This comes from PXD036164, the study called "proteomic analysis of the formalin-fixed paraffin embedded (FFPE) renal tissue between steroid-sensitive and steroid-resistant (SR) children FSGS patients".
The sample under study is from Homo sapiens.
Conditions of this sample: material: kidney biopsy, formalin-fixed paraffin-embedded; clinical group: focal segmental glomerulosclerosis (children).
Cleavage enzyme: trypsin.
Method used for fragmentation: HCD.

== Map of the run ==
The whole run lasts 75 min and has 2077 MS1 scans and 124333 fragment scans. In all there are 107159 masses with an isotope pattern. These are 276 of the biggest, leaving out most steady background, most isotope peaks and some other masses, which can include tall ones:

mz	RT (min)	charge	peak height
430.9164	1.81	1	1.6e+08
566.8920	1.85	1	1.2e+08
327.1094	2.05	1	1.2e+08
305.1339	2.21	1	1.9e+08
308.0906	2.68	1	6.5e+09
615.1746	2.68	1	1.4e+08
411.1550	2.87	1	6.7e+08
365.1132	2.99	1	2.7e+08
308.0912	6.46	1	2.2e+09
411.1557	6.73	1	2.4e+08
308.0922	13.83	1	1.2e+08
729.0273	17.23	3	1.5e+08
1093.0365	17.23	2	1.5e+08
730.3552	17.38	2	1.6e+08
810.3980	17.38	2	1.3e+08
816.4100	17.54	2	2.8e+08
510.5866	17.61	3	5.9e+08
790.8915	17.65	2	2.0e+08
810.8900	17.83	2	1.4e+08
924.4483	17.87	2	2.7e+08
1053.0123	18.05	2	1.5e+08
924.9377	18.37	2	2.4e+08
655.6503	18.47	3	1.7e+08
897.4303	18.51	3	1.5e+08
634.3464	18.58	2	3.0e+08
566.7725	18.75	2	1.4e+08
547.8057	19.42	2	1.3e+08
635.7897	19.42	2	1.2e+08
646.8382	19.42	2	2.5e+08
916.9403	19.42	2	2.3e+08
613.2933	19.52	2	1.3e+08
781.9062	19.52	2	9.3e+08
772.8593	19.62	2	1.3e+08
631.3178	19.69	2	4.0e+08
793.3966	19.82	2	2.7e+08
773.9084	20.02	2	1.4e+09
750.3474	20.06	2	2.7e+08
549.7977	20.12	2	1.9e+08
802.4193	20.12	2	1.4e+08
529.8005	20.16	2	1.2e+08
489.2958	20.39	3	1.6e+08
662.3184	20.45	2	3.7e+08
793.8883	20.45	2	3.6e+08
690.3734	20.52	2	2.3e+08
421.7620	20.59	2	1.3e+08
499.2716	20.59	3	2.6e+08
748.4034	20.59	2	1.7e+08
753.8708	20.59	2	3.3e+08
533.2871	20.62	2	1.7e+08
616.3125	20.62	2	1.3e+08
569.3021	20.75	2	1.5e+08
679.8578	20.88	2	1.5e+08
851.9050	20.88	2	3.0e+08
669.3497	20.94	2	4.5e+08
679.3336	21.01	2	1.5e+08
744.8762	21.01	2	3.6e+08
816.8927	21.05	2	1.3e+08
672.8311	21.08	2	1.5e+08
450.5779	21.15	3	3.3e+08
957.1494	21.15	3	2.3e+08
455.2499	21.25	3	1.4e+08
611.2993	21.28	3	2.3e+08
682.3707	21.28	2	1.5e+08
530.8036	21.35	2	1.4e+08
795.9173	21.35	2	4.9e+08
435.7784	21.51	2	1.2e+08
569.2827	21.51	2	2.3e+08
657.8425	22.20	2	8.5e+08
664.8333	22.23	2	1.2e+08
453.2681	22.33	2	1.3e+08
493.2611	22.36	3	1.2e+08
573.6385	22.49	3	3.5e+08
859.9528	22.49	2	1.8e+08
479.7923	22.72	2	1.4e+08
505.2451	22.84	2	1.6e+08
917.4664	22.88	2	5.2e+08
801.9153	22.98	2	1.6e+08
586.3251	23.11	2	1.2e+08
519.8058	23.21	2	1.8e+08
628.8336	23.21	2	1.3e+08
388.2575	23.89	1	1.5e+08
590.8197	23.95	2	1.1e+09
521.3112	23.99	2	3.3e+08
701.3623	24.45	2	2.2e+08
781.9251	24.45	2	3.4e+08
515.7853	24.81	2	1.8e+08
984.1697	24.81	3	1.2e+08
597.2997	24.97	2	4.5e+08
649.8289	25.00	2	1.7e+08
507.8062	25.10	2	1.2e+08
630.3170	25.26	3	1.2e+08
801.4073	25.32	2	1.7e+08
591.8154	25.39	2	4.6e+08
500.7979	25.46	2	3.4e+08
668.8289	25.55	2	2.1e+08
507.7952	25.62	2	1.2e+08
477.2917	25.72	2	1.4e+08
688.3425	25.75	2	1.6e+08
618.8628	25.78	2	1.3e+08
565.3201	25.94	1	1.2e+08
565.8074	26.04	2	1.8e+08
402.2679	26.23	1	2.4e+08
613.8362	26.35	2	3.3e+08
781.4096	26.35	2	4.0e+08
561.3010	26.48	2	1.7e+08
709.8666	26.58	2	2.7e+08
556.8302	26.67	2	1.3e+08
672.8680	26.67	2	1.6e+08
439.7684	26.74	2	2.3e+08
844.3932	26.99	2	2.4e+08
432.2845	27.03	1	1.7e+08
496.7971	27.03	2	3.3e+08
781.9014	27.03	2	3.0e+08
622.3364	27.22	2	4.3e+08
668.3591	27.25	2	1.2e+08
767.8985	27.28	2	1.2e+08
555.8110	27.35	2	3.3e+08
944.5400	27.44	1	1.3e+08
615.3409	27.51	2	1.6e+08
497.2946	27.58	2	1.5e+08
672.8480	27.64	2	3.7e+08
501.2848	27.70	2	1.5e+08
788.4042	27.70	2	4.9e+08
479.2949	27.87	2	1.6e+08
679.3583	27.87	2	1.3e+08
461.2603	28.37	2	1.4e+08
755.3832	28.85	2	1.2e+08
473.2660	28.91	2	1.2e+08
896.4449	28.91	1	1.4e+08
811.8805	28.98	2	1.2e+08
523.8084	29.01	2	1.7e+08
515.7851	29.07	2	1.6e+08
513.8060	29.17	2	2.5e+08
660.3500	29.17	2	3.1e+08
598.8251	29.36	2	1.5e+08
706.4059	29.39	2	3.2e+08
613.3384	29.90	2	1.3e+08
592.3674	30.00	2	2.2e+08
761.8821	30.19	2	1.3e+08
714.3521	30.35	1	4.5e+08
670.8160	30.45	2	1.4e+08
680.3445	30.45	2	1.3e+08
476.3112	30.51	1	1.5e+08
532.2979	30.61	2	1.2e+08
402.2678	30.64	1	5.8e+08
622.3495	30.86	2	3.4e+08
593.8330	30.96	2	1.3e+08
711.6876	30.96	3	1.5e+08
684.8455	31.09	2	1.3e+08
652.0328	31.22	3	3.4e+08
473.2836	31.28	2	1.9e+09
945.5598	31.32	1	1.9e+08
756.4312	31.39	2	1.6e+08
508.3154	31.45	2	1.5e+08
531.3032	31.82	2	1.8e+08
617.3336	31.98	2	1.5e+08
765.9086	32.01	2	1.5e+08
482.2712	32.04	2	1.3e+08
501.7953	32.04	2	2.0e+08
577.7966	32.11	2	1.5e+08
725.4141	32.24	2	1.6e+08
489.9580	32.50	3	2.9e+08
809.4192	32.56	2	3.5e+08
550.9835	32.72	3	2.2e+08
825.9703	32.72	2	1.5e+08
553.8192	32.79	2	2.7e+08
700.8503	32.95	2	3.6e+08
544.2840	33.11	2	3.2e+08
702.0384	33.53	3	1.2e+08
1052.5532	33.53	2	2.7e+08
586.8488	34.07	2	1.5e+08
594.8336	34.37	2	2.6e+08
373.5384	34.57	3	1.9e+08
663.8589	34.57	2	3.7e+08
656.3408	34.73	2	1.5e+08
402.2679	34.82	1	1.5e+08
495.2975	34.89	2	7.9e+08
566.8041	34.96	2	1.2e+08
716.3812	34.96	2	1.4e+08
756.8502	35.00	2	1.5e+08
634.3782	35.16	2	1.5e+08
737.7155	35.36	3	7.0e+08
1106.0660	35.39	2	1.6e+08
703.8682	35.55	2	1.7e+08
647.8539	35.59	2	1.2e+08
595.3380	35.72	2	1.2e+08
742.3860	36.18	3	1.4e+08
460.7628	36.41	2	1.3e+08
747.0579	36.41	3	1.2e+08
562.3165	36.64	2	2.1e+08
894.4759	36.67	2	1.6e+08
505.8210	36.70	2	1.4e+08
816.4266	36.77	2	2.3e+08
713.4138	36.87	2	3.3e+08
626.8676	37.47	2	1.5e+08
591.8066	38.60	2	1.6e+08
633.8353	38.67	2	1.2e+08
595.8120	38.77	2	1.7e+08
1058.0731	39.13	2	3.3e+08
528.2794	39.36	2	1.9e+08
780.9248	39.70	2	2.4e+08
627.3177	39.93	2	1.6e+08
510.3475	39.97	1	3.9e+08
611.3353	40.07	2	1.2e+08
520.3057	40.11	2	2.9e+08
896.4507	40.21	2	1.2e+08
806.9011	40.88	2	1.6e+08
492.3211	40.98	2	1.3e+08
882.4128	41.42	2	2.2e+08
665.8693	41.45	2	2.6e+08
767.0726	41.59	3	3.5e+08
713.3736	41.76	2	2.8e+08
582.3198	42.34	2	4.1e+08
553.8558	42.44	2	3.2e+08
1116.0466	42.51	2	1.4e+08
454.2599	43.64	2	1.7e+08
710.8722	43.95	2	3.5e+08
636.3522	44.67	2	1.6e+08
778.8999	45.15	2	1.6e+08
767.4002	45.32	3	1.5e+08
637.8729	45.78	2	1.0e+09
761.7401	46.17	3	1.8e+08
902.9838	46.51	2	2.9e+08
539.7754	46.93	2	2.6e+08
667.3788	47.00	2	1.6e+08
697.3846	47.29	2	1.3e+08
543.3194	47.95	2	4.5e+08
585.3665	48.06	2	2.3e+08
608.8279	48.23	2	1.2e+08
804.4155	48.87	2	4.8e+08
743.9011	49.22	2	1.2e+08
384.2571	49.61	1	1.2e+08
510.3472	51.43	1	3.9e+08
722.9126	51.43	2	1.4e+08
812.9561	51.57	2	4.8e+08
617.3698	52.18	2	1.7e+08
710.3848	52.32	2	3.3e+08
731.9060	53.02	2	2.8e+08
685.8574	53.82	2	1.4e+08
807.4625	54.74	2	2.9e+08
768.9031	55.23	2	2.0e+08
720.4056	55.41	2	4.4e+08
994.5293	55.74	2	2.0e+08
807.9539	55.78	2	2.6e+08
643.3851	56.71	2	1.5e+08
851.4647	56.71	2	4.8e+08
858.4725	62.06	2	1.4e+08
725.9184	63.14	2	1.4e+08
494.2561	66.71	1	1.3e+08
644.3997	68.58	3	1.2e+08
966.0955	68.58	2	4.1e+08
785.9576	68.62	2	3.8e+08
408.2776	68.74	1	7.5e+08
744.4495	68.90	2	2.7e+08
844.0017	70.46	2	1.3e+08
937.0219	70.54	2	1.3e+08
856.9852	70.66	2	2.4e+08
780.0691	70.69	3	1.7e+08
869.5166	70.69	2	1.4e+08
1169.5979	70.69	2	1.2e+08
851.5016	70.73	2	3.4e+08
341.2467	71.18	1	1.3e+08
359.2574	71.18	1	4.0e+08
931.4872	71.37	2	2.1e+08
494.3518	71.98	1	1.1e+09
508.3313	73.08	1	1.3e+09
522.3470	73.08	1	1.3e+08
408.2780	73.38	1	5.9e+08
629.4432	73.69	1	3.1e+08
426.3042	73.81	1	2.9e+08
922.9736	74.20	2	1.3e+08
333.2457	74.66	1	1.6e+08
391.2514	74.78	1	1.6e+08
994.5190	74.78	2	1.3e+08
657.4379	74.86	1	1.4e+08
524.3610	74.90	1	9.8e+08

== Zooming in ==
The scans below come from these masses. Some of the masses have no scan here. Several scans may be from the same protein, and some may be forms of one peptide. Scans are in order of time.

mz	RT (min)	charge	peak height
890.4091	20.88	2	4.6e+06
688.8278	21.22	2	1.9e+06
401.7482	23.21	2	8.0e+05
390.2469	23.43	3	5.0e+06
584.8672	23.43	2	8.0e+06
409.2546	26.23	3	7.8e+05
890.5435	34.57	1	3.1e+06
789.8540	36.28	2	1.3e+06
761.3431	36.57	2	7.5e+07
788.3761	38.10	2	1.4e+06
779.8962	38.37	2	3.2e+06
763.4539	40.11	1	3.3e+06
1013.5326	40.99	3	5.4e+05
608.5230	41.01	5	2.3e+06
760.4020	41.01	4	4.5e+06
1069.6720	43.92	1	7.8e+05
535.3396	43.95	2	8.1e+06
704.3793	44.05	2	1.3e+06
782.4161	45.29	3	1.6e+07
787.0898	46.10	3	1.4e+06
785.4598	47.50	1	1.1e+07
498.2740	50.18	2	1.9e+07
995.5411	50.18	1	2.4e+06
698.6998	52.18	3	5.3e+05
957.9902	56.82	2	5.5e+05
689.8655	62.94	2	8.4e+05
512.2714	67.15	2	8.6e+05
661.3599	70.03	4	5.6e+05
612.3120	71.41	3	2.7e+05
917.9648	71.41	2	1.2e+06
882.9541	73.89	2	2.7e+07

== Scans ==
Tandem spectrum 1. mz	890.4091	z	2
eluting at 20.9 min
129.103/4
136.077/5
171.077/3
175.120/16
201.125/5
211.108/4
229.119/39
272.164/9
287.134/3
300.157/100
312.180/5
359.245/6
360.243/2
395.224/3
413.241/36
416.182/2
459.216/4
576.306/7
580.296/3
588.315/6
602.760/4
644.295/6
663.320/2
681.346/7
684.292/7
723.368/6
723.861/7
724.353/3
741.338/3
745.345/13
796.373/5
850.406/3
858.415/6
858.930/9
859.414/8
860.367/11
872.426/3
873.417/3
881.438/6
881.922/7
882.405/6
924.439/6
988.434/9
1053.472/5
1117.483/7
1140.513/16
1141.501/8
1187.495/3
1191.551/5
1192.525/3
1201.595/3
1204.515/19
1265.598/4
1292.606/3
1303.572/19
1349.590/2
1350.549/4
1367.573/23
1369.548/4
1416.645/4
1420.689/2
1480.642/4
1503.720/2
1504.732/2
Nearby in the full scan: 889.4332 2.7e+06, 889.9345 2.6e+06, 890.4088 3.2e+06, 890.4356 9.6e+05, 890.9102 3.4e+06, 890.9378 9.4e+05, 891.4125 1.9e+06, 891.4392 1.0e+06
Putative peptide: (+27.99)-TVAIYSEQDTGQM(+15.99)HR
Confidence: probable
Could also be: none close
Source protein: Pyruvate carboxylase, mitochondrial (PC, P11498)
Assignments: 136.077 (immonium Y); 175.120 (y1+); 201.125 (a2+); 211.108 (b2-H2O+); 229.119 (b2+); 272.164 (a3+); 287.134 (internal-TGQ); 300.157 (b3+); 312.180 (y2+); 413.241 (b4+); 459.216 (y3+); 576.306 (b5+); 580.296 (y5-CH4SO+); 602.760 (y10++); 644.295 (y5+); 681.346 (y6-CH4SO+); 684.292 (y11++); 745.345 (y6+); 796.373 (y7-CH4SO+); 860.367 (y7+); 924.439 (y8-CH4SO+); 988.434 (y8+); 1053.472 (y9-CH4SO+); 1117.483 (y9+); 1140.513 (y10-CH4SO+); 1204.515 (y10+); 1303.572 (y11-CH4SO+); 1350.549 (y11-NH3+); 1367.573 (y11+)

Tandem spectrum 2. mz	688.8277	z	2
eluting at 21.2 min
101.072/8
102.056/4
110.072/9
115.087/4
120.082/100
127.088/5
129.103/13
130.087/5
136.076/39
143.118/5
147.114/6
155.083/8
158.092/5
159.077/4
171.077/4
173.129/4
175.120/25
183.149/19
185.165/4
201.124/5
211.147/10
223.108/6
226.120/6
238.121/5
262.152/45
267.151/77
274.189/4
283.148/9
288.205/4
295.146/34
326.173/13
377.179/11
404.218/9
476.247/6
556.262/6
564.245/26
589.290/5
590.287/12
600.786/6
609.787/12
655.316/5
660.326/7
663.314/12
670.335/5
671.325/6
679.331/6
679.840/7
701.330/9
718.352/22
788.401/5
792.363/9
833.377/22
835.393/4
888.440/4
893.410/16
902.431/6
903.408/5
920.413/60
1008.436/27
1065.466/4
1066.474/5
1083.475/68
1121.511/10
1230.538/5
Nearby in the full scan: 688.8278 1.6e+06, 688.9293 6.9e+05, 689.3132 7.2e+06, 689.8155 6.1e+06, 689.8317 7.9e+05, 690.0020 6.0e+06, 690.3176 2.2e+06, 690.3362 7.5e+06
Putative peptide: GTPLDTEVPM(+31.99)ER
Confidence: probable
Could also be: none close
Source protein: Pyruvate carboxylase, mitochondrial (PC, P11498)
Assignments: 102.056 (immonium E); 158.092 (y1-NH3+); 159.077 (b2+); 175.120 (y1+); 238.121 (b3-H2O+); 564.245 (y4+); 600.786 (y10-H2O++); 609.787 (y10++); 663.314 (y5+); 792.363 (y6+); 893.410 (y7+); 1008.436 (y8+); 1121.511 (y9+)

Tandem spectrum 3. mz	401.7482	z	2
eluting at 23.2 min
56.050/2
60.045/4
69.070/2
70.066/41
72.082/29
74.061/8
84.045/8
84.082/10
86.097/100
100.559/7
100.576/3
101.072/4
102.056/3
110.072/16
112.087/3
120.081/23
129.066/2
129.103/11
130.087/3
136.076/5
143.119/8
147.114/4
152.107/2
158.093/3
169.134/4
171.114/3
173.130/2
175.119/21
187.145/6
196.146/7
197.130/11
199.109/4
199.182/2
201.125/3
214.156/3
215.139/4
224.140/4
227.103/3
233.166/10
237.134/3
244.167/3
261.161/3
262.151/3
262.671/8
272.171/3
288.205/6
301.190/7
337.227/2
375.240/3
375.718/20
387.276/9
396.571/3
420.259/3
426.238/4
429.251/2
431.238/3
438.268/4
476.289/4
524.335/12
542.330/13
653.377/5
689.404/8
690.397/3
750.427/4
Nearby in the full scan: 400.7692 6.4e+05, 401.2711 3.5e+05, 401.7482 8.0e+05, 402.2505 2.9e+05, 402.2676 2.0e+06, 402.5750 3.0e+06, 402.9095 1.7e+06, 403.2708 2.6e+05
Putative peptide: LFLQGPK
Confidence: secure
Could also be: none close
Source protein: Pyruvate carboxylase, mitochondrial (PC, P11498)
Assignments: 70.066 (immonium P); 84.045 (immonium Q-NH3); 84.082 (immonium K-NH3); 86.097 (immonium L/I); 101.072 (immonium Q); 120.081 (immonium F); 129.103 (y1-H2O+); 130.087 (y1-NH3+); 147.114 (y1+); 233.166 (a2+); 244.167 (y2+); 261.161 (b2+); 301.190 (y3+); 429.251 (y4+); 542.330 (y5+); 689.404 (y6+)

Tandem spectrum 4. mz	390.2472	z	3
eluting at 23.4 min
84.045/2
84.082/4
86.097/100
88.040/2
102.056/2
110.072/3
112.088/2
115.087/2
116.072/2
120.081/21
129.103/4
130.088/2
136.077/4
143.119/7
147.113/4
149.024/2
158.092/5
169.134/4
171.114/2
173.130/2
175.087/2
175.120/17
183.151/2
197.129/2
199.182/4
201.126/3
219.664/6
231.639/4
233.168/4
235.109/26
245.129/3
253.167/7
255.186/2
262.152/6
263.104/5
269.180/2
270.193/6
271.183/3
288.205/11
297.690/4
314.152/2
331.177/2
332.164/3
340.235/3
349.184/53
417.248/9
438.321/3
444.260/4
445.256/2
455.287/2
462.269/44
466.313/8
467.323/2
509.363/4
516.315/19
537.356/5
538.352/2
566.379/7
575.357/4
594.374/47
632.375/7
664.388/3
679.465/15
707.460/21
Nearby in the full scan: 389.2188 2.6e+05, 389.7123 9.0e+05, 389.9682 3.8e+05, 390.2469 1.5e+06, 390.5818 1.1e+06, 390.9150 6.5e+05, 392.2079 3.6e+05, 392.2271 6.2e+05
Putative peptide: LRPVAGLLSSR
Confidence: secure
Could also be: none close
Source protein: Phenylalanine-4-hydroxylase (PAH, P00439)
Assignments: 86.097 (immonium L/I); 112.088 (immonium R-NH3); 143.119 (internal-VA-CO); 158.092 (y1-NH3+); 169.134 (internal-PV-CO); 171.114 (internal-VA); 173.130 (internal-LS-CO); 175.120 (y1+); 197.129 (internal-PV); 201.126 (internal-LS); 231.639 (y4++); 245.129 (y2-NH3+); 253.167 (b2-NH3+); 262.152 (y2+); 269.180 (b5++); 270.193 (b2+); 297.690 (b6++); 331.177 (y3-H2O+); 349.184 (y3+); 438.321 (a4+); 444.260 (y4-H2O+); 462.269 (y4+); 466.313 (b4+); 537.356 (b5+); 566.379 (a6+); 575.357 (y5+); 594.374 (b6+); 632.375 (y6+); 679.465 (a7+); 707.460 (b7+)

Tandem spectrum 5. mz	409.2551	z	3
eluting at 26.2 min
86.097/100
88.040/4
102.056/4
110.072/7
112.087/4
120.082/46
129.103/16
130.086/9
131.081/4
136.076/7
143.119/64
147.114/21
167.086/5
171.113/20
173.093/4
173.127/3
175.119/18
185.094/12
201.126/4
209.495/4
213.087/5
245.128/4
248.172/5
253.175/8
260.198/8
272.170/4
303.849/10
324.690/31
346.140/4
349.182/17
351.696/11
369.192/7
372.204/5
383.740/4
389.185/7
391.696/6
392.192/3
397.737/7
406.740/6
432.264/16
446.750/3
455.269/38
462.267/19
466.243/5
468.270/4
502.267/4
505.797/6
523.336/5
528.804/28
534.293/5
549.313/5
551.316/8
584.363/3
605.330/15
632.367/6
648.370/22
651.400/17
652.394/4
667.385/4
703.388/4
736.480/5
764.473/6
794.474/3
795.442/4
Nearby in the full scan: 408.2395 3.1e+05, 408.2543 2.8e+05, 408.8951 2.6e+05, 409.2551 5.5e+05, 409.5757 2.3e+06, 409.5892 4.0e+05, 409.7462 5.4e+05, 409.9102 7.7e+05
Against scan 4, this peptide measures about 57.02 Da heavier. Shared peaks include that scan's y1+, y3+, y4+ and y6+. Moved by the same mass: scan 4's b4+ to 523.336, b6+ to 651.400, b7+ to 764.473.
Putative peptide: (+57.02)-LRPVAGLLSSR
Confidence: favoured
Could also be: none close
Source protein: Phenylalanine-4-hydroxylase (PAH, P00439), if the peptide is right
Assignments: 86.097 (immonium L/I); 112.087 (immonium R-NH3); 143.119 (a1+); 171.113 (b1+); 175.119 (y1+); 245.128 (y2-NH3+); 349.182 (y3+); 462.267 (y4+); 523.336 (b4+); 632.367 (y6+); 651.400 (b6+); 736.480 (a7+); 764.473 (b7+)

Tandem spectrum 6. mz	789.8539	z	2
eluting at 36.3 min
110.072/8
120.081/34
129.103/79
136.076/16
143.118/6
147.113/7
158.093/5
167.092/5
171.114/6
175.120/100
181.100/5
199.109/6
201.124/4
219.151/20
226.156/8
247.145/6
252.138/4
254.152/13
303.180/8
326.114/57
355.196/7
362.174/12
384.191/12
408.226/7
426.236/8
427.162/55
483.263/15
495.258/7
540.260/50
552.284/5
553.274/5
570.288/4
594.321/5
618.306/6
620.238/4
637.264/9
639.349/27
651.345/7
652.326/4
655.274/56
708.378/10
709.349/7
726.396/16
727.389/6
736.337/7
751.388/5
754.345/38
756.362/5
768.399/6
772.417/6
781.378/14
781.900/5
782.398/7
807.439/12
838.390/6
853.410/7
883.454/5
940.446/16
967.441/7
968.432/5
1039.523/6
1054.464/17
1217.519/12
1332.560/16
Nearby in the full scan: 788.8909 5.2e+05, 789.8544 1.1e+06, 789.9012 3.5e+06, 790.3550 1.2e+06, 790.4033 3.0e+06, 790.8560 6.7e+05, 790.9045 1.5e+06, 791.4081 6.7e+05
Putative peptide: VFDYSE(+57.02)YWEGAR
Confidence: favoured
Could also be: none close
Source protein: Pyruvate carboxylase, mitochondrial (PC, P11498), if the peptide is right
Assignments: 120.081 (immonium F); 136.076 (immonium Y); 158.093 (y1-NH3+); 175.120 (y1+); 219.151 (a2+); 247.145 (b2+); 303.180 (y3+); 362.174 (b3+); 618.306 (y5+); 781.378 (y6+); 967.441 (y7+); 1054.464 (y8+); 1217.519 (y9+); 1332.560 (y10+)

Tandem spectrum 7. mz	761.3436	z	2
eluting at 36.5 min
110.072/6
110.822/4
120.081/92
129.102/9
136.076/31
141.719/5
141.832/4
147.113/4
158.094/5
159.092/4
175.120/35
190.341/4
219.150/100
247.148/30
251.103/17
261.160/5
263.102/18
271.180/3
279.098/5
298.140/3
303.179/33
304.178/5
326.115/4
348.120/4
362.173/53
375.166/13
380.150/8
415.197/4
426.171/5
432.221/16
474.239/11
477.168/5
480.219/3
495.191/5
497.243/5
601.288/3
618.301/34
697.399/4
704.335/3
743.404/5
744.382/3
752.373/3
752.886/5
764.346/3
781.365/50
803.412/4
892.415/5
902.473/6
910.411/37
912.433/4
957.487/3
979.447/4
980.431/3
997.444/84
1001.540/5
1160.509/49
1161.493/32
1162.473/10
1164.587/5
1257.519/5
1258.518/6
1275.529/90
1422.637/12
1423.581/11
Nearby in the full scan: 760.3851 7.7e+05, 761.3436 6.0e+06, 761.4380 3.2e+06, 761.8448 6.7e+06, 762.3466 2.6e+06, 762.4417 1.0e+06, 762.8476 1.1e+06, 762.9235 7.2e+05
Putative peptide: VFDYSEYWEGAR
Confidence: secure
Could also be: none close
Source protein: Pyruvate carboxylase, mitochondrial (PC, P11498)
Assignments: 120.081 (immonium F); 136.076 (immonium Y); 158.094 (y1-NH3+); 159.092 (immonium W); 175.120 (y1+); 219.150 (a2+); 247.148 (b2+); 251.103 (internal-YS); 263.102 (internal-FD); 279.098 (internal-DY); 303.179 (y3+); 362.173 (b3+); 380.150 (internal-YSE); 415.197 (y4-NH3+); 426.171 (internal-FDY); 432.221 (y4+); 618.301 (y5+); 764.346 (y6-NH3+); 781.365 (y6+); 910.411 (y7+); 997.444 (y8+); 1160.509 (y9+); 1257.519 (y10-H2O+); 1258.518 (b10-H2O+); 1275.529 (y10+)

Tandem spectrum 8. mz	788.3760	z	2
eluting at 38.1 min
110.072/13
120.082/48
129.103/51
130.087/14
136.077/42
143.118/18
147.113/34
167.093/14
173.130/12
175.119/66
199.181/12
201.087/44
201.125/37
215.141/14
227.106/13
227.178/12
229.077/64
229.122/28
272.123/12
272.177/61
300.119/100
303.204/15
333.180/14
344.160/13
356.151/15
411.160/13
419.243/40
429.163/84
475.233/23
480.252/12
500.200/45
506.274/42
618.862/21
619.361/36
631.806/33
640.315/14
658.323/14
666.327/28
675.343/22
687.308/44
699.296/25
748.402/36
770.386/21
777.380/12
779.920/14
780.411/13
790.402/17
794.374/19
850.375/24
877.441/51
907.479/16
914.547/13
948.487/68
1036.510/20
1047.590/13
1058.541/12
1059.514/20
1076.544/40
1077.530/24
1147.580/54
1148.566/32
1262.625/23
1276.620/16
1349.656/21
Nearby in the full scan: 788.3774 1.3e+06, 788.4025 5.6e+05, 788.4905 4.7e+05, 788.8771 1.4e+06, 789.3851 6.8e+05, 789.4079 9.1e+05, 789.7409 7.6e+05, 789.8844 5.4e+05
Putative peptide: (+27.99)-AEAEAQAEELSFPR
Confidence: probable
Could also be: none close
Source protein: Pyruvate carboxylase, mitochondrial (PC, P11498)
Assignments: 120.082 (immonium F); 173.130 (internal-LS-CO); 175.119 (y1+); 201.087 (a2+); 201.125 (internal-LS); 272.123 (a3+); 272.177 (y2+); 300.119 (b3+); 419.243 (y3+); 429.163 (b4+); 500.200 (b5+); 506.274 (y4+); 619.361 (y5+); 699.296 (b7+); 748.402 (y6+); 877.441 (y7+); 948.487 (y8+); 1058.541 (y9-H2O+); 1059.514 (y9-NH3+); 1076.544 (y9+); 1147.580 (y10+); 1276.620 (y11+)

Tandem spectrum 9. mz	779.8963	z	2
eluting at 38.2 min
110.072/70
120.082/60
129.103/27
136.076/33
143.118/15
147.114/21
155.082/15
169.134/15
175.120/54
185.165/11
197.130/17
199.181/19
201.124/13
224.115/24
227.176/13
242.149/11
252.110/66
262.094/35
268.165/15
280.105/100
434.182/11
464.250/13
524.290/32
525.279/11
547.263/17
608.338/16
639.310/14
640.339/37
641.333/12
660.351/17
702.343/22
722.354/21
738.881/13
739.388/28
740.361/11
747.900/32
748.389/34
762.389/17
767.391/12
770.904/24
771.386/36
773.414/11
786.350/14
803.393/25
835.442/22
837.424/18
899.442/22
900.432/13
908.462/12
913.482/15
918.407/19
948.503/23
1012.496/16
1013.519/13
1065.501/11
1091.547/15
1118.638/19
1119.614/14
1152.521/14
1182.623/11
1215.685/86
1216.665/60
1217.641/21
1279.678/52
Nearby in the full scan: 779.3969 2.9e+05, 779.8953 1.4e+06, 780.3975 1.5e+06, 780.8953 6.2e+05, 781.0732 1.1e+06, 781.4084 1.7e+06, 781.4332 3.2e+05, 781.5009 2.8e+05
Putative peptide: (+27.99)-NHPGLLLM(+15.99)DTTFR
Confidence: favoured
Could also be: none close
Source protein: Pyruvate carboxylase, mitochondrial (PC, P11498), if the peptide is right
Assignments: 110.072 (immonium H); 120.082 (immonium F); 155.082 (internal-PG); 175.120 (y1+); 199.181 (internal-LL-CO); 227.176 (internal-LL); 252.110 (a2+); 262.094 (b2-H2O+); 268.165 (internal-PGL); 280.105 (b2+); 434.182 (b4+); 524.290 (y4+); 547.263 (b5+); 639.310 (y5+); 640.339 (y11++); 660.351 (b6+); 722.354 (y6-CH4SO+); 771.386 (parent-NH3++); 786.350 (y6+); 899.442 (y7+); 1012.496 (y8+); 1182.623 (y10+); 1215.685 (y11-CH4SO+); 1279.678 (y11+)

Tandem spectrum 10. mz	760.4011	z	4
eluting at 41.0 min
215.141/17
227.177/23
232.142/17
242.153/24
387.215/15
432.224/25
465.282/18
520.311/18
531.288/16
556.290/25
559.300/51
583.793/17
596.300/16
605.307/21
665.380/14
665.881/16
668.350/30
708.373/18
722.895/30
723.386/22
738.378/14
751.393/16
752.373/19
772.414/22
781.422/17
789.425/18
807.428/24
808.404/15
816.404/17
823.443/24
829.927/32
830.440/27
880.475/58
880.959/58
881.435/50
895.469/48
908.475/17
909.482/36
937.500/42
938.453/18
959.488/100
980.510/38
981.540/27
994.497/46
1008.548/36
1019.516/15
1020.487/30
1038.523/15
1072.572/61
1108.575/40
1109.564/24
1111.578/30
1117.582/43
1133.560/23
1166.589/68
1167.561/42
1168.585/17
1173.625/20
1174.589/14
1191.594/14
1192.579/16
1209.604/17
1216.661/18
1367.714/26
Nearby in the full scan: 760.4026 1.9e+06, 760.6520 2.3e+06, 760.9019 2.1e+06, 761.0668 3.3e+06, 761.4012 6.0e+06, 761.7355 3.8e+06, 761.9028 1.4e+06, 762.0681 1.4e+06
Putative peptide: LQVEHTVTEEITDVDLVHAQIHVAEGR
Confidence: secure
Could also be: none close
Source protein: Pyruvate carboxylase, mitochondrial (PC, P11498)
Assignments: 232.142 (y2+); 242.153 (b2+); 432.224 (y4+); 531.288 (y5+); 559.300 (y10++); 583.793 (b10++); 665.380 (y12++); 665.881 (y12++ iso1); 668.350 (y6+); 708.373 (b6+); 722.895 (y13++); 772.414 (y14++); 781.422 (y7+); 789.425 (b7-H2O+); 807.428 (b7+); 829.927 (y15++); 880.475 (y16++); 908.475 (b8+); 909.482 (y8+); 980.510 (y9+); 1019.516 (b9-H2O+); 1020.487 (b9-NH3+); 1117.582 (y10+); 1166.589 (b10+); 1216.661 (y11+)

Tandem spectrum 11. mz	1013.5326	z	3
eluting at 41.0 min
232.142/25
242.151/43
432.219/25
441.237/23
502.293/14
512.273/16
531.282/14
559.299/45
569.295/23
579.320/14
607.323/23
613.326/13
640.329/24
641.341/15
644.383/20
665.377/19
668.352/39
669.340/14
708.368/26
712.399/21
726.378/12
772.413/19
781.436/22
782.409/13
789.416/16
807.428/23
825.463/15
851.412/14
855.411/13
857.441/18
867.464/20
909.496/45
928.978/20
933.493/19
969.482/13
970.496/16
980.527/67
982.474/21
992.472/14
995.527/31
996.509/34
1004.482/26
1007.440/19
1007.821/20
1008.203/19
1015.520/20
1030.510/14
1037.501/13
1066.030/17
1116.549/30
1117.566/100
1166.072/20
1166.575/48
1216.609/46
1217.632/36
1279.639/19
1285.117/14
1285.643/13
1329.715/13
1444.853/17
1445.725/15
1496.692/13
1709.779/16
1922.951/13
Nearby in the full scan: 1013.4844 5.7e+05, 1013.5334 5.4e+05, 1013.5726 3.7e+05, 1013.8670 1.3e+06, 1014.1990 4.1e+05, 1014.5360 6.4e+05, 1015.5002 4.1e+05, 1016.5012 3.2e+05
Same neutral mass as scan 10, at another charge and at about the same time. The peaks in common include that scan's y6+, y7+, y8+, y9+, y10+, y10++, y12++ and y14++.
Putative peptide: LQVEHTVTEEITDVDLVHAQIHVAEGR
Confidence: secure
Could also be: none close
Source protein: Pyruvate carboxylase, mitochondrial (PC, P11498)
Assignments: 232.142 (y2+); 242.151 (b2+); 432.219 (y4+); 531.282 (y5+); 559.299 (y10++); 579.320 (a5+); 607.323 (b5+); 640.329 (b11++); 665.377 (y12++); 668.352 (y6+); 708.368 (b6+); 772.413 (y14++); 781.436 (y7+); 789.416 (b7-H2O+); 807.428 (b7+); 855.411 (b15++); 909.496 (y8+); 980.527 (y9+); 1066.030 (y19++); 1116.549 (y20++); 1117.566 (y10+); 1166.575 (b10+); 1216.609 (y22++); 1279.639 (b11+); 1329.715 (y12+)

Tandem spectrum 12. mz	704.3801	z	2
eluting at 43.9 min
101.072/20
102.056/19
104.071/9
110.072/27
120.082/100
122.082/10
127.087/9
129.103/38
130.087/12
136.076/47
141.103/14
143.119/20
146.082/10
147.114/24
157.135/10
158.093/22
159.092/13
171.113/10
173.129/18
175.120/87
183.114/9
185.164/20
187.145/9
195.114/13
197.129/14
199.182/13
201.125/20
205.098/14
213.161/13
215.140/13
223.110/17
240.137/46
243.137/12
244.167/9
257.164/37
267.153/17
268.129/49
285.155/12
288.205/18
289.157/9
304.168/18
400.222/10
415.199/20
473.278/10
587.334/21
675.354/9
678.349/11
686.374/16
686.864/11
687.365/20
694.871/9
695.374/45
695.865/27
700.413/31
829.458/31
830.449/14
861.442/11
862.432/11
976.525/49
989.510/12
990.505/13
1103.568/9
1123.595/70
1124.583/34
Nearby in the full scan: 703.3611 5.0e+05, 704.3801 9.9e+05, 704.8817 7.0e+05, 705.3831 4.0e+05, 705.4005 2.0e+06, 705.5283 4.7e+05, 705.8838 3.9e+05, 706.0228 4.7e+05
Putative peptide: unassigned

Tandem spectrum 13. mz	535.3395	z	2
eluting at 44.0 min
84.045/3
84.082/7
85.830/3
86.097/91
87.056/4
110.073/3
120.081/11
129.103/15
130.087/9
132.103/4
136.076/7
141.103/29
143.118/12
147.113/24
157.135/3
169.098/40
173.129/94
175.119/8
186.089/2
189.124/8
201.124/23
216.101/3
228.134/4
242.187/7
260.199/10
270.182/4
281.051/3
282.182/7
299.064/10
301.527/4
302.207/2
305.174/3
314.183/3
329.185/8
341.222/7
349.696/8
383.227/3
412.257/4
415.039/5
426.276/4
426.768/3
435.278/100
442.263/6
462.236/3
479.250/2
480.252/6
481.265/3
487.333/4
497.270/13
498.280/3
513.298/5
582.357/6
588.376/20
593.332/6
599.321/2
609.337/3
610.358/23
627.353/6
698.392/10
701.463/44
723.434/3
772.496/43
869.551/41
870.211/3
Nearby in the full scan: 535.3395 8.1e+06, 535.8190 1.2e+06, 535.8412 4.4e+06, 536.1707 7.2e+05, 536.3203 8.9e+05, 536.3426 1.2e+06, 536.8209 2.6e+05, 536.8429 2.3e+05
Putative peptide: SLPALTNIIK
Confidence: secure
Could also be: none close
Source protein: Phenylalanine-4-hydroxylase (PAH, P00439)
Assignments: 84.082 (immonium K-NH3); 86.097 (immonium L/I); 87.056 (immonium N); 129.103 (y1-H2O+); 130.087 (y1-NH3+); 141.103 (internal-PA-CO); 147.113 (y1+); 169.098 (internal-PA); 173.129 (a2+); 201.124 (b2+); 216.101 (internal-TN); 228.134 (internal-NI); 242.187 (y2-H2O+); 260.199 (y2+); 270.182 (a3+); 282.182 (internal-LPA); 329.185 (internal-LTN); 341.222 (internal-NII); 426.276 (y8-H2O++); 426.768 (y8-NH3++); 435.278 (y8++); 487.333 (y4+); 588.376 (y5+); 610.358 (internal-PALTNI); 701.463 (y6+); 772.496 (y7+); 869.551 (y8+)

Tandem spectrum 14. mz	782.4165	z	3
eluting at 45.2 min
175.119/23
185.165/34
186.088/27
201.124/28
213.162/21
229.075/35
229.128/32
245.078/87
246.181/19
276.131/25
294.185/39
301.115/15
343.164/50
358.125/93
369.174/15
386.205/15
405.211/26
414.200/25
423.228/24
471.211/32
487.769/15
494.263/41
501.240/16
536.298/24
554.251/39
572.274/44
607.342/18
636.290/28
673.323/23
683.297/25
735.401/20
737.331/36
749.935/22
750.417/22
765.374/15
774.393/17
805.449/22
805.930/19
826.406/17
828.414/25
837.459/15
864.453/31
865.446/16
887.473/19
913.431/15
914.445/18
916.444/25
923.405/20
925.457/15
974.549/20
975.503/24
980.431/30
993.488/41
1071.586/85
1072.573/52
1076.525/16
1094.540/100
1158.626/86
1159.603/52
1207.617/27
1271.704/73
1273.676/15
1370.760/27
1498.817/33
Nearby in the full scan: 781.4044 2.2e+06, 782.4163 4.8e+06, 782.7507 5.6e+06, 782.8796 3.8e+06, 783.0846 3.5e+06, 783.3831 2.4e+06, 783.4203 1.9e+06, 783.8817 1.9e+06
Putative peptide: LDNASAFQGAVISPHYDSLLVK
Confidence: secure
Could also be: none close
Source protein: Pyruvate carboxylase, mitochondrial (PC, P11498)
Assignments: 201.124 (a2+); 246.181 (y2+); 301.115 (internal-DNA); 343.164 (b3+); 386.205 (a4+); 414.200 (b4+); 487.769 (y8++); 501.240 (b5+); 536.298 (y9++); 554.251 (b6-H2O+); 572.274 (b6+); 805.449 (y15-NH3++); 837.459 (y7+); 887.473 (y16++); 974.549 (y8+); 1071.586 (y9+); 1158.626 (y10+); 1271.704 (y11+); 1370.760 (y12+); 1498.817 (y14+)

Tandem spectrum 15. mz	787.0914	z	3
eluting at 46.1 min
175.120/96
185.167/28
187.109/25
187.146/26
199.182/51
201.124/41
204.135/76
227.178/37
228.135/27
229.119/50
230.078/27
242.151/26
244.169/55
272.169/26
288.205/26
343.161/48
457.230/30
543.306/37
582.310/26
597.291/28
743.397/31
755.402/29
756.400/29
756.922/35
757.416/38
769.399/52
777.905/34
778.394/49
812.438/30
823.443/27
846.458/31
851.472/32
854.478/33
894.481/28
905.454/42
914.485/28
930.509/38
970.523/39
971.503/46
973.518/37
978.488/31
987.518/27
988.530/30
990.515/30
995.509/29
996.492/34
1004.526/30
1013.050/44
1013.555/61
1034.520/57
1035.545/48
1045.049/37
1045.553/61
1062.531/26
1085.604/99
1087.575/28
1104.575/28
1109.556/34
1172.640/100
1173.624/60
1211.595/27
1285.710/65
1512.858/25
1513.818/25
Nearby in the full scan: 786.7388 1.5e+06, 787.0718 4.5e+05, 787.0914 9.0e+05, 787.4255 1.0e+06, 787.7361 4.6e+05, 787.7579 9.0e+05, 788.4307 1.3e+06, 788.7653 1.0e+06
Putative peptide: none found

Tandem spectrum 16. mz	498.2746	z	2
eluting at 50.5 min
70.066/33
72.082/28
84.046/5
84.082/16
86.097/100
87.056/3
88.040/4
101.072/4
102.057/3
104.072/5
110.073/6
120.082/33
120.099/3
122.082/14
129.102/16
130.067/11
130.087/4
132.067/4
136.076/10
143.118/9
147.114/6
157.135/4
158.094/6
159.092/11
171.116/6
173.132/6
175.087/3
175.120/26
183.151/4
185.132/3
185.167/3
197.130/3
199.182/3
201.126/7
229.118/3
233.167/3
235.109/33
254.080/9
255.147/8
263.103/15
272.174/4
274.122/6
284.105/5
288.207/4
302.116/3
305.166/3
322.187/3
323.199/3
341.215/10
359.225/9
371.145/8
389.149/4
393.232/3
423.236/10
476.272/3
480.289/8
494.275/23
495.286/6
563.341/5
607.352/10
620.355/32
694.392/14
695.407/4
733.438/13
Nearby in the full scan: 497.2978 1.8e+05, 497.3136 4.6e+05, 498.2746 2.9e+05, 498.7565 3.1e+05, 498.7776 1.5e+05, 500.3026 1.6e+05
Putative peptide: DFLGGLAFR
Confidence: secure
Could also be: none close
Source protein: Phenylalanine-4-hydroxylase (PAH, P00439)
Assignments: 86.097 (immonium L/I); 88.040 (a1+); 120.082 (immonium F); 158.094 (y1-NH3+); 175.120 (y1+); 235.109 (a2+); 263.103 (b2+); 305.166 (y2-NH3+); 322.187 (y2+); 620.355 (y6+); 733.438 (y7+)

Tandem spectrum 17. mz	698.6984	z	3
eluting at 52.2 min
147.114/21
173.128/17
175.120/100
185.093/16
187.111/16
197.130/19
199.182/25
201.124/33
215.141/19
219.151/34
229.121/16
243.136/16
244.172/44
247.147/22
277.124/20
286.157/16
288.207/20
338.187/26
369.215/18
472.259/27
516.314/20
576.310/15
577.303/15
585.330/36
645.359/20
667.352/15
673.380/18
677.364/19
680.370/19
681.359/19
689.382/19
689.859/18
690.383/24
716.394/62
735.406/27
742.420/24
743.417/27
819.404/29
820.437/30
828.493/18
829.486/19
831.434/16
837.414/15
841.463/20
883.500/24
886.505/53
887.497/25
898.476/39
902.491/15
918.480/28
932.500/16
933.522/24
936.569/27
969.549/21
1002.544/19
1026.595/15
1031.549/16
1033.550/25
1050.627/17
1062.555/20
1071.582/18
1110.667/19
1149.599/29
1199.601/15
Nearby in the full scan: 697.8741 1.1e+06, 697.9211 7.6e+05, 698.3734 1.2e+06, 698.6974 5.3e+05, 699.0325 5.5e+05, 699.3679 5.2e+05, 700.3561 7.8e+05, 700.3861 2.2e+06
Putative peptide: TK(+14.02)YSLQYYM(+15.99)GLAEELVR
Confidence: probable
Could also be: none close
Source protein: Pyruvate carboxylase, mitochondrial (PC, P11498)
Assignments: 175.120 (y1+); 516.314 (y4+); 645.359 (y5+); 677.364 (parent-CH4SO+++); 716.394 (y6+); 735.406 (b6+); 829.486 (y7+); 886.505 (y8+); 898.476 (b7+); 1033.550 (y9+)

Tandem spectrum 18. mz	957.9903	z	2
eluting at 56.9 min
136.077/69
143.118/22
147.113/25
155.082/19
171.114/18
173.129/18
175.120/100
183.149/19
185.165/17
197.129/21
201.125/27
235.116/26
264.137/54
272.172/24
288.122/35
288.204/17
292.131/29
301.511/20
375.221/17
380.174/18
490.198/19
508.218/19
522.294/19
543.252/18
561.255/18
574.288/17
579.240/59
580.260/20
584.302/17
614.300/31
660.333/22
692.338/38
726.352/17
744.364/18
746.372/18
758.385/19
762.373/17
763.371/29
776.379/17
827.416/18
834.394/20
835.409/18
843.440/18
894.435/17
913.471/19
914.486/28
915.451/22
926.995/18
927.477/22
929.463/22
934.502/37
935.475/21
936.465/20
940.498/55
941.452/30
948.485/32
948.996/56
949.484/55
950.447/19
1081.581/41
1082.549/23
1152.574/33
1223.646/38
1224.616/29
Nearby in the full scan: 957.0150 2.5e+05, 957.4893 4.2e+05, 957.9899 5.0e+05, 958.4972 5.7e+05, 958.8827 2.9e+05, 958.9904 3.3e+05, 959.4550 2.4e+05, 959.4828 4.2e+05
Putative peptide: (+57.02)-AYSEALAAFGNGALFVEK
Confidence: favoured
Could also be: none close
Source protein: Pyruvate carboxylase, mitochondrial (PC, P11498), if the peptide is right
Assignments: 136.077 (immonium Y); 147.113 (y1+); 264.137 (a2+); 288.122 (internal-SEA); 292.131 (b2+); 375.221 (y3+); 490.198 (b4-H2O+); 522.294 (y4+); 579.240 (b5+); 692.338 (b6+); 763.371 (b7+); 834.394 (b8+); 934.502 (y9+); 948.996 (parent-H2O++); 949.484 (parent-NH3++); 1081.581 (y10+); 1223.646 (y12+)

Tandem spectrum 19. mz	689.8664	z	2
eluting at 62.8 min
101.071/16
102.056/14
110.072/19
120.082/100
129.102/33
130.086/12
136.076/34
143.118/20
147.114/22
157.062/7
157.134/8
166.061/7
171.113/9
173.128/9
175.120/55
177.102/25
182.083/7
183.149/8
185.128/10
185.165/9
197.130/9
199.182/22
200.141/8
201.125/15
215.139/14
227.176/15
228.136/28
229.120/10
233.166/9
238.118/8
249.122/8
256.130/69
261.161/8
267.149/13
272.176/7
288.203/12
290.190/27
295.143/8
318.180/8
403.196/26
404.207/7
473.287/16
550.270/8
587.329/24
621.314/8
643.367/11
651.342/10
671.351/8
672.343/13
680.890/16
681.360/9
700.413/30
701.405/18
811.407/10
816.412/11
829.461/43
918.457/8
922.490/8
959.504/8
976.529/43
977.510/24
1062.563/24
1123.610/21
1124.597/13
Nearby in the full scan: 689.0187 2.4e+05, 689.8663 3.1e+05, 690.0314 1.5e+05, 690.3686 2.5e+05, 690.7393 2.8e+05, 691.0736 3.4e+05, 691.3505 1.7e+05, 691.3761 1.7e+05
Putative peptide: (+27.99)-QVFFELNGQLR
Confidence: probable
Could also be: none close
Source protein: Pyruvate carboxylase, mitochondrial (PC, P11498)
Assignments: 101.071 (immonium Q); 102.056 (immonium E); 120.082 (immonium F); 157.062 (b1+); 175.120 (y1+); 228.136 (a2+); 238.118 (b2-H2O+); 256.130 (b2+); 267.149 (internal-FF-CO); 288.203 (y2+); 295.143 (internal-FF); 403.196 (b3+); 473.287 (y4+); 550.270 (b4+); 587.329 (y5+); 681.360 (parent-NH3++); 700.413 (y6+); 829.461 (y7+); 959.504 (y8-NH3+); 976.529 (y8+); 1123.610 (y9+)

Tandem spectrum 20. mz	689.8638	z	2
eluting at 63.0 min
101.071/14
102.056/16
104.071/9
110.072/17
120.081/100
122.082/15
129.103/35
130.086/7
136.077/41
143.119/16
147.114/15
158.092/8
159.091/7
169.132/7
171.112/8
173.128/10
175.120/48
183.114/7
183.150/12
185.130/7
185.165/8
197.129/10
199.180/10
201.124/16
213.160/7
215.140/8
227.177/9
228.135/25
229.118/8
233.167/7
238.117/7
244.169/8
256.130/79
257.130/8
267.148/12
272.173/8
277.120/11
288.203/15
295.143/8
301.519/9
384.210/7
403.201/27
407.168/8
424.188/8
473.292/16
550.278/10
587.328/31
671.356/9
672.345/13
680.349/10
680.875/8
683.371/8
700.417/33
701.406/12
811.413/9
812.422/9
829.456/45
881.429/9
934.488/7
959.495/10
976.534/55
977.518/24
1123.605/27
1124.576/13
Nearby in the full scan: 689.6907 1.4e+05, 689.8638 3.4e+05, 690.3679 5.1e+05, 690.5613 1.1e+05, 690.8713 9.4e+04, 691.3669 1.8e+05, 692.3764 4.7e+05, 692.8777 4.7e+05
Same precursor as scan 19 and at about the same time. Recurring here: scan 19's y1+, y2+, y4+, y5+, y6+, y7+, y8+ and y9+.
Putative peptide: (+27.99)-QVFFELNGQLR
Confidence: probable
Could also be: none close
Source protein: Pyruvate carboxylase, mitochondrial (PC, P11498)
Assignments: 101.071 (immonium Q); 102.056 (immonium E); 120.081 (immonium F); 158.092 (y1-NH3+); 175.120 (y1+); 228.135 (a2+); 238.117 (b2-H2O+); 256.130 (b2+); 267.148 (internal-FF-CO); 277.120 (internal-FE); 288.203 (y2+); 295.143 (internal-FF); 403.201 (b3+); 424.188 (internal-FFE); 473.292 (y4+); 550.278 (b4+); 587.328 (y5+); 700.417 (y6+); 812.422 (y7-NH3+); 829.456 (y7+); 959.495 (y8-NH3+); 976.534 (y8+); 1123.605 (y9+)

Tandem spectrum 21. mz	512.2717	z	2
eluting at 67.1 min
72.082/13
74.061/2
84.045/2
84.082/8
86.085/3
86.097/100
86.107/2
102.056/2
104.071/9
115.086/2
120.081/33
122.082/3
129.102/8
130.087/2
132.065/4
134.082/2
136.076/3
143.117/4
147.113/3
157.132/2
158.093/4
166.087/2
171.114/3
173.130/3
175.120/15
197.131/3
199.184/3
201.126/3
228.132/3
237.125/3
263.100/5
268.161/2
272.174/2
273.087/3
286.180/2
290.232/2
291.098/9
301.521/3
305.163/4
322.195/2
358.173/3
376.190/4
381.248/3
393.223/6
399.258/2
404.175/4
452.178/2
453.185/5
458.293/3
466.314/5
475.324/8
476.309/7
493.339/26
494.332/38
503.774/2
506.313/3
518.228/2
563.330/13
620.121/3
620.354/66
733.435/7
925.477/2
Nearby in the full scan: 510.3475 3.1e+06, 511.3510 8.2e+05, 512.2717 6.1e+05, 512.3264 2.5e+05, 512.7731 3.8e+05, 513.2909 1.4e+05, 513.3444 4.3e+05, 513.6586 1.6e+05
Relative to scan 16, this peptide measures about 27.99 Da heavier. Recurring here: that scan's y1+, y6+ and y7+. Moved by the same mass: that scan's b2+ to 291.098.
Putative peptide: (+27.99)-DFLGGLAFR
Confidence: probable
Could also be: none close
Source protein: Phenylalanine-4-hydroxylase (PAH, P00439)
Assignments: 86.097 (immonium L/I); 120.081 (immonium F); 143.117 (internal-LG-CO); 158.093 (y1-NH3+); 171.114 (internal-LG); 175.120 (y1+); 263.100 (a2+); 273.087 (b2-H2O+); 291.098 (b2+); 305.163 (y2-NH3+); 376.190 (a3+); 393.223 (y3+); 404.175 (b3+); 506.313 (y4+); 518.228 (b5+); 563.330 (y5+); 620.354 (y6+); 733.435 (y7+)

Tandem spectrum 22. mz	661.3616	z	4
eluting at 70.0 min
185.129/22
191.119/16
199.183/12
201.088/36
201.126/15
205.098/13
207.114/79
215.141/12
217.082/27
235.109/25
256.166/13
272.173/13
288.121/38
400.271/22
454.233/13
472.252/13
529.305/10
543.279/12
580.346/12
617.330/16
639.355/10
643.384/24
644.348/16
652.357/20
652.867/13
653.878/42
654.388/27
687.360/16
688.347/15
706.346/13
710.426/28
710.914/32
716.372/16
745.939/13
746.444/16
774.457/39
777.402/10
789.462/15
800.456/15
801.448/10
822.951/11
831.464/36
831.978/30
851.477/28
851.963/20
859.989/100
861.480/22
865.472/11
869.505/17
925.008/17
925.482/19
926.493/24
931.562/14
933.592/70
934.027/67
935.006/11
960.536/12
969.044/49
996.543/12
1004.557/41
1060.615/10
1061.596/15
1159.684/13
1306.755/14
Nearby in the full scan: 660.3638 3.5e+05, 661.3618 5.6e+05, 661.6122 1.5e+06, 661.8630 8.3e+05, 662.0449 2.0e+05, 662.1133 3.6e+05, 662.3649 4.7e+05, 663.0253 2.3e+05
Putative peptide: AYSEALAAFGNGALFVEK(+14.02)FIEKPR
Confidence: favoured
Could also be: AYSEALAAFGNGALFVE(+14.02)KFIEKPR (outside chance)
The fragments leave the site open.
Source protein: Pyruvate carboxylase, mitochondrial (PC, P11498)
Assignments, assuming the first: 185.129 (internal-AL); 201.088 (internal-EA); 205.098 (internal-FG); 207.114 (a2+); 217.082 (internal-SE); 235.109 (b2+); 256.166 (internal-ALA); 272.173 (y2+); 288.121 (internal-SEA); 400.271 (y3+); 529.305 (y4+); 580.346 (y9++); 653.878 (y10++); 706.346 (b7+); 710.426 (y11++); 745.939 (y12++); 746.444 (y12++ iso1); 774.457 (y13++); 789.462 (y6+); 822.951 (y14-NH3++); 831.464 (y14++); 851.477 (y15-NH3++); 859.989 (y15++); 925.008 (y16-NH3++); 931.562 (y7+); 960.536 (y17-NH3++); 969.044 (y17++); 1004.557 (y18++); 1060.615 (y8+); 1159.684 (y9+); 1306.755 (y10+)

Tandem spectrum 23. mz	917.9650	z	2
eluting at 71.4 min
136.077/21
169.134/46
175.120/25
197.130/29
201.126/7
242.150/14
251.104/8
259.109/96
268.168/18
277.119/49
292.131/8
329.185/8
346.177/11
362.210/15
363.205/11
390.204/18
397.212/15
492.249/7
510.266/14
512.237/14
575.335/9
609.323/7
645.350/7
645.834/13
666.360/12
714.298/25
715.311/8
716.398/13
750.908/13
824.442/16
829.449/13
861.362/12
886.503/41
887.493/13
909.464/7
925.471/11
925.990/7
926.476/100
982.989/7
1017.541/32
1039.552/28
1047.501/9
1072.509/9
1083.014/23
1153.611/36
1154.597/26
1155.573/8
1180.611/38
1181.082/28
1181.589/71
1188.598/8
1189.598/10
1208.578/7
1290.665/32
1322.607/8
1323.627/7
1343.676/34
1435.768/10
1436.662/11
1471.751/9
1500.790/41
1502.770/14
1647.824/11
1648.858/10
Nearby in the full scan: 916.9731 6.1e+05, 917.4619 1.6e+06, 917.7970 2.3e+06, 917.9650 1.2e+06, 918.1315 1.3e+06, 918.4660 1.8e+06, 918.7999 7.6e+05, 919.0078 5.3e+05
Compared with scan 17, this peptide measures about 259.16 Da lighter. Shared peaks include that scan's y1+, y6+ and y8+.
Putative peptide: YSLQYYMGLAEELVR
Confidence: secure
Could also be: none close
Source protein: Pyruvate carboxylase, mitochondrial (PC, P11498)
Assignments: 136.077 (immonium Y); 175.120 (y1+); 251.104 (b2+); 346.177 (b3-H2O+); 492.249 (b4+); 716.398 (y6+); 886.503 (y8+); 1017.541 (y9+); 1180.611 (y10+); 1343.676 (y11+)

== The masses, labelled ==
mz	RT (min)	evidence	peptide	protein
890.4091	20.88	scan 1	(+27.99)-TVAIYSEQDTGQM(+15.99)HR	PC
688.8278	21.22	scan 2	GTPLDTEVPM(+31.99)ER	PC
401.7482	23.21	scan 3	LFLQGPK	PC
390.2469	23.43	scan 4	LRPVAGLLSSR	PAH
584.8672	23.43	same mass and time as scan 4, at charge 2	LRPVAGLLSSR	PAH
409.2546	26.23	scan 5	(+57.02)-LRPVAGLLSSR (uncertain)	PAH, if the peptide is right
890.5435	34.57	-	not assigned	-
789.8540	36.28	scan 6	VFDYSE(+57.02)YWEGAR (uncertain)	PC, if the peptide is right
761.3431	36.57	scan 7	VFDYSEYWEGAR	PC
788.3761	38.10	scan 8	(+27.99)-AEAEAQAEELSFPR	PC
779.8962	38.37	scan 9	(+27.99)-NHPGLLLM(+15.99)DTTFR (uncertain)	PC, if the peptide is right
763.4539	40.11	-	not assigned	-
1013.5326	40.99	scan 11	LQVEHTVTEEITDVDLVHAQIHVAEGR	PC
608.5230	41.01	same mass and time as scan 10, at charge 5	LQVEHTVTEEITDVDLVHAQIHVAEGR	PC
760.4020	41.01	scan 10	LQVEHTVTEEITDVDLVHAQIHVAEGR	PC
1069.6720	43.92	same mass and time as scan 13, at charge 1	SLPALTNIIK	PAH
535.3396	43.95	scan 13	SLPALTNIIK	PAH
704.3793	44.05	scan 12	not assigned	-
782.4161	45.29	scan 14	LDNASAFQGAVISPHYDSLLVK	PC
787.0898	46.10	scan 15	not assigned	-
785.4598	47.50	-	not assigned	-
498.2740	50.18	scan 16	DFLGGLAFR	PAH
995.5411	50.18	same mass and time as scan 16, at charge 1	DFLGGLAFR	PAH
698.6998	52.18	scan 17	TK(+14.02)YSLQYYM(+15.99)GLAEELVR	PC
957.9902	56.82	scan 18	(+57.02)-AYSEALAAFGNGALFVEK (uncertain)	PC, if the peptide is right
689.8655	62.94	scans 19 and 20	(+27.99)-QVFFELNGQLR	PC
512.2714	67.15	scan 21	(+27.99)-DFLGGLAFR	PAH
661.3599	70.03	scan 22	AYSEALAAFGNGALFVEK(+14.02)FIEKPR (site uncertain)	PC
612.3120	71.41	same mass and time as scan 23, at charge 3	YSLQYYMGLAEELVR	PC
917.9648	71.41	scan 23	YSLQYYMGLAEELVR	PC
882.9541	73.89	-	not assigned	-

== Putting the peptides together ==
- Scans 1, 2, 3, 7, 8, 10, 11, 14, 17, 19, 20, 22 and 23: 11 peptides of Pyruvate carboxylase, mitochondrial (PC, P11498). These scans cover residues 63-77, 220-243, 329-355, 407-428, 716-732, 819-842, 929-942, 1037-1043 and 1075-1085 of its 1178 residues. Scans 6, 9 and 18 may belong here too.
- Scans 4, 13, 16 and 21: 3 peptides of Phenylalanine-4-hydroxylase (PAH, P00439). These scans cover residues 87-96 and 242-261 of its 452 residues. Scan 5 may belong here too.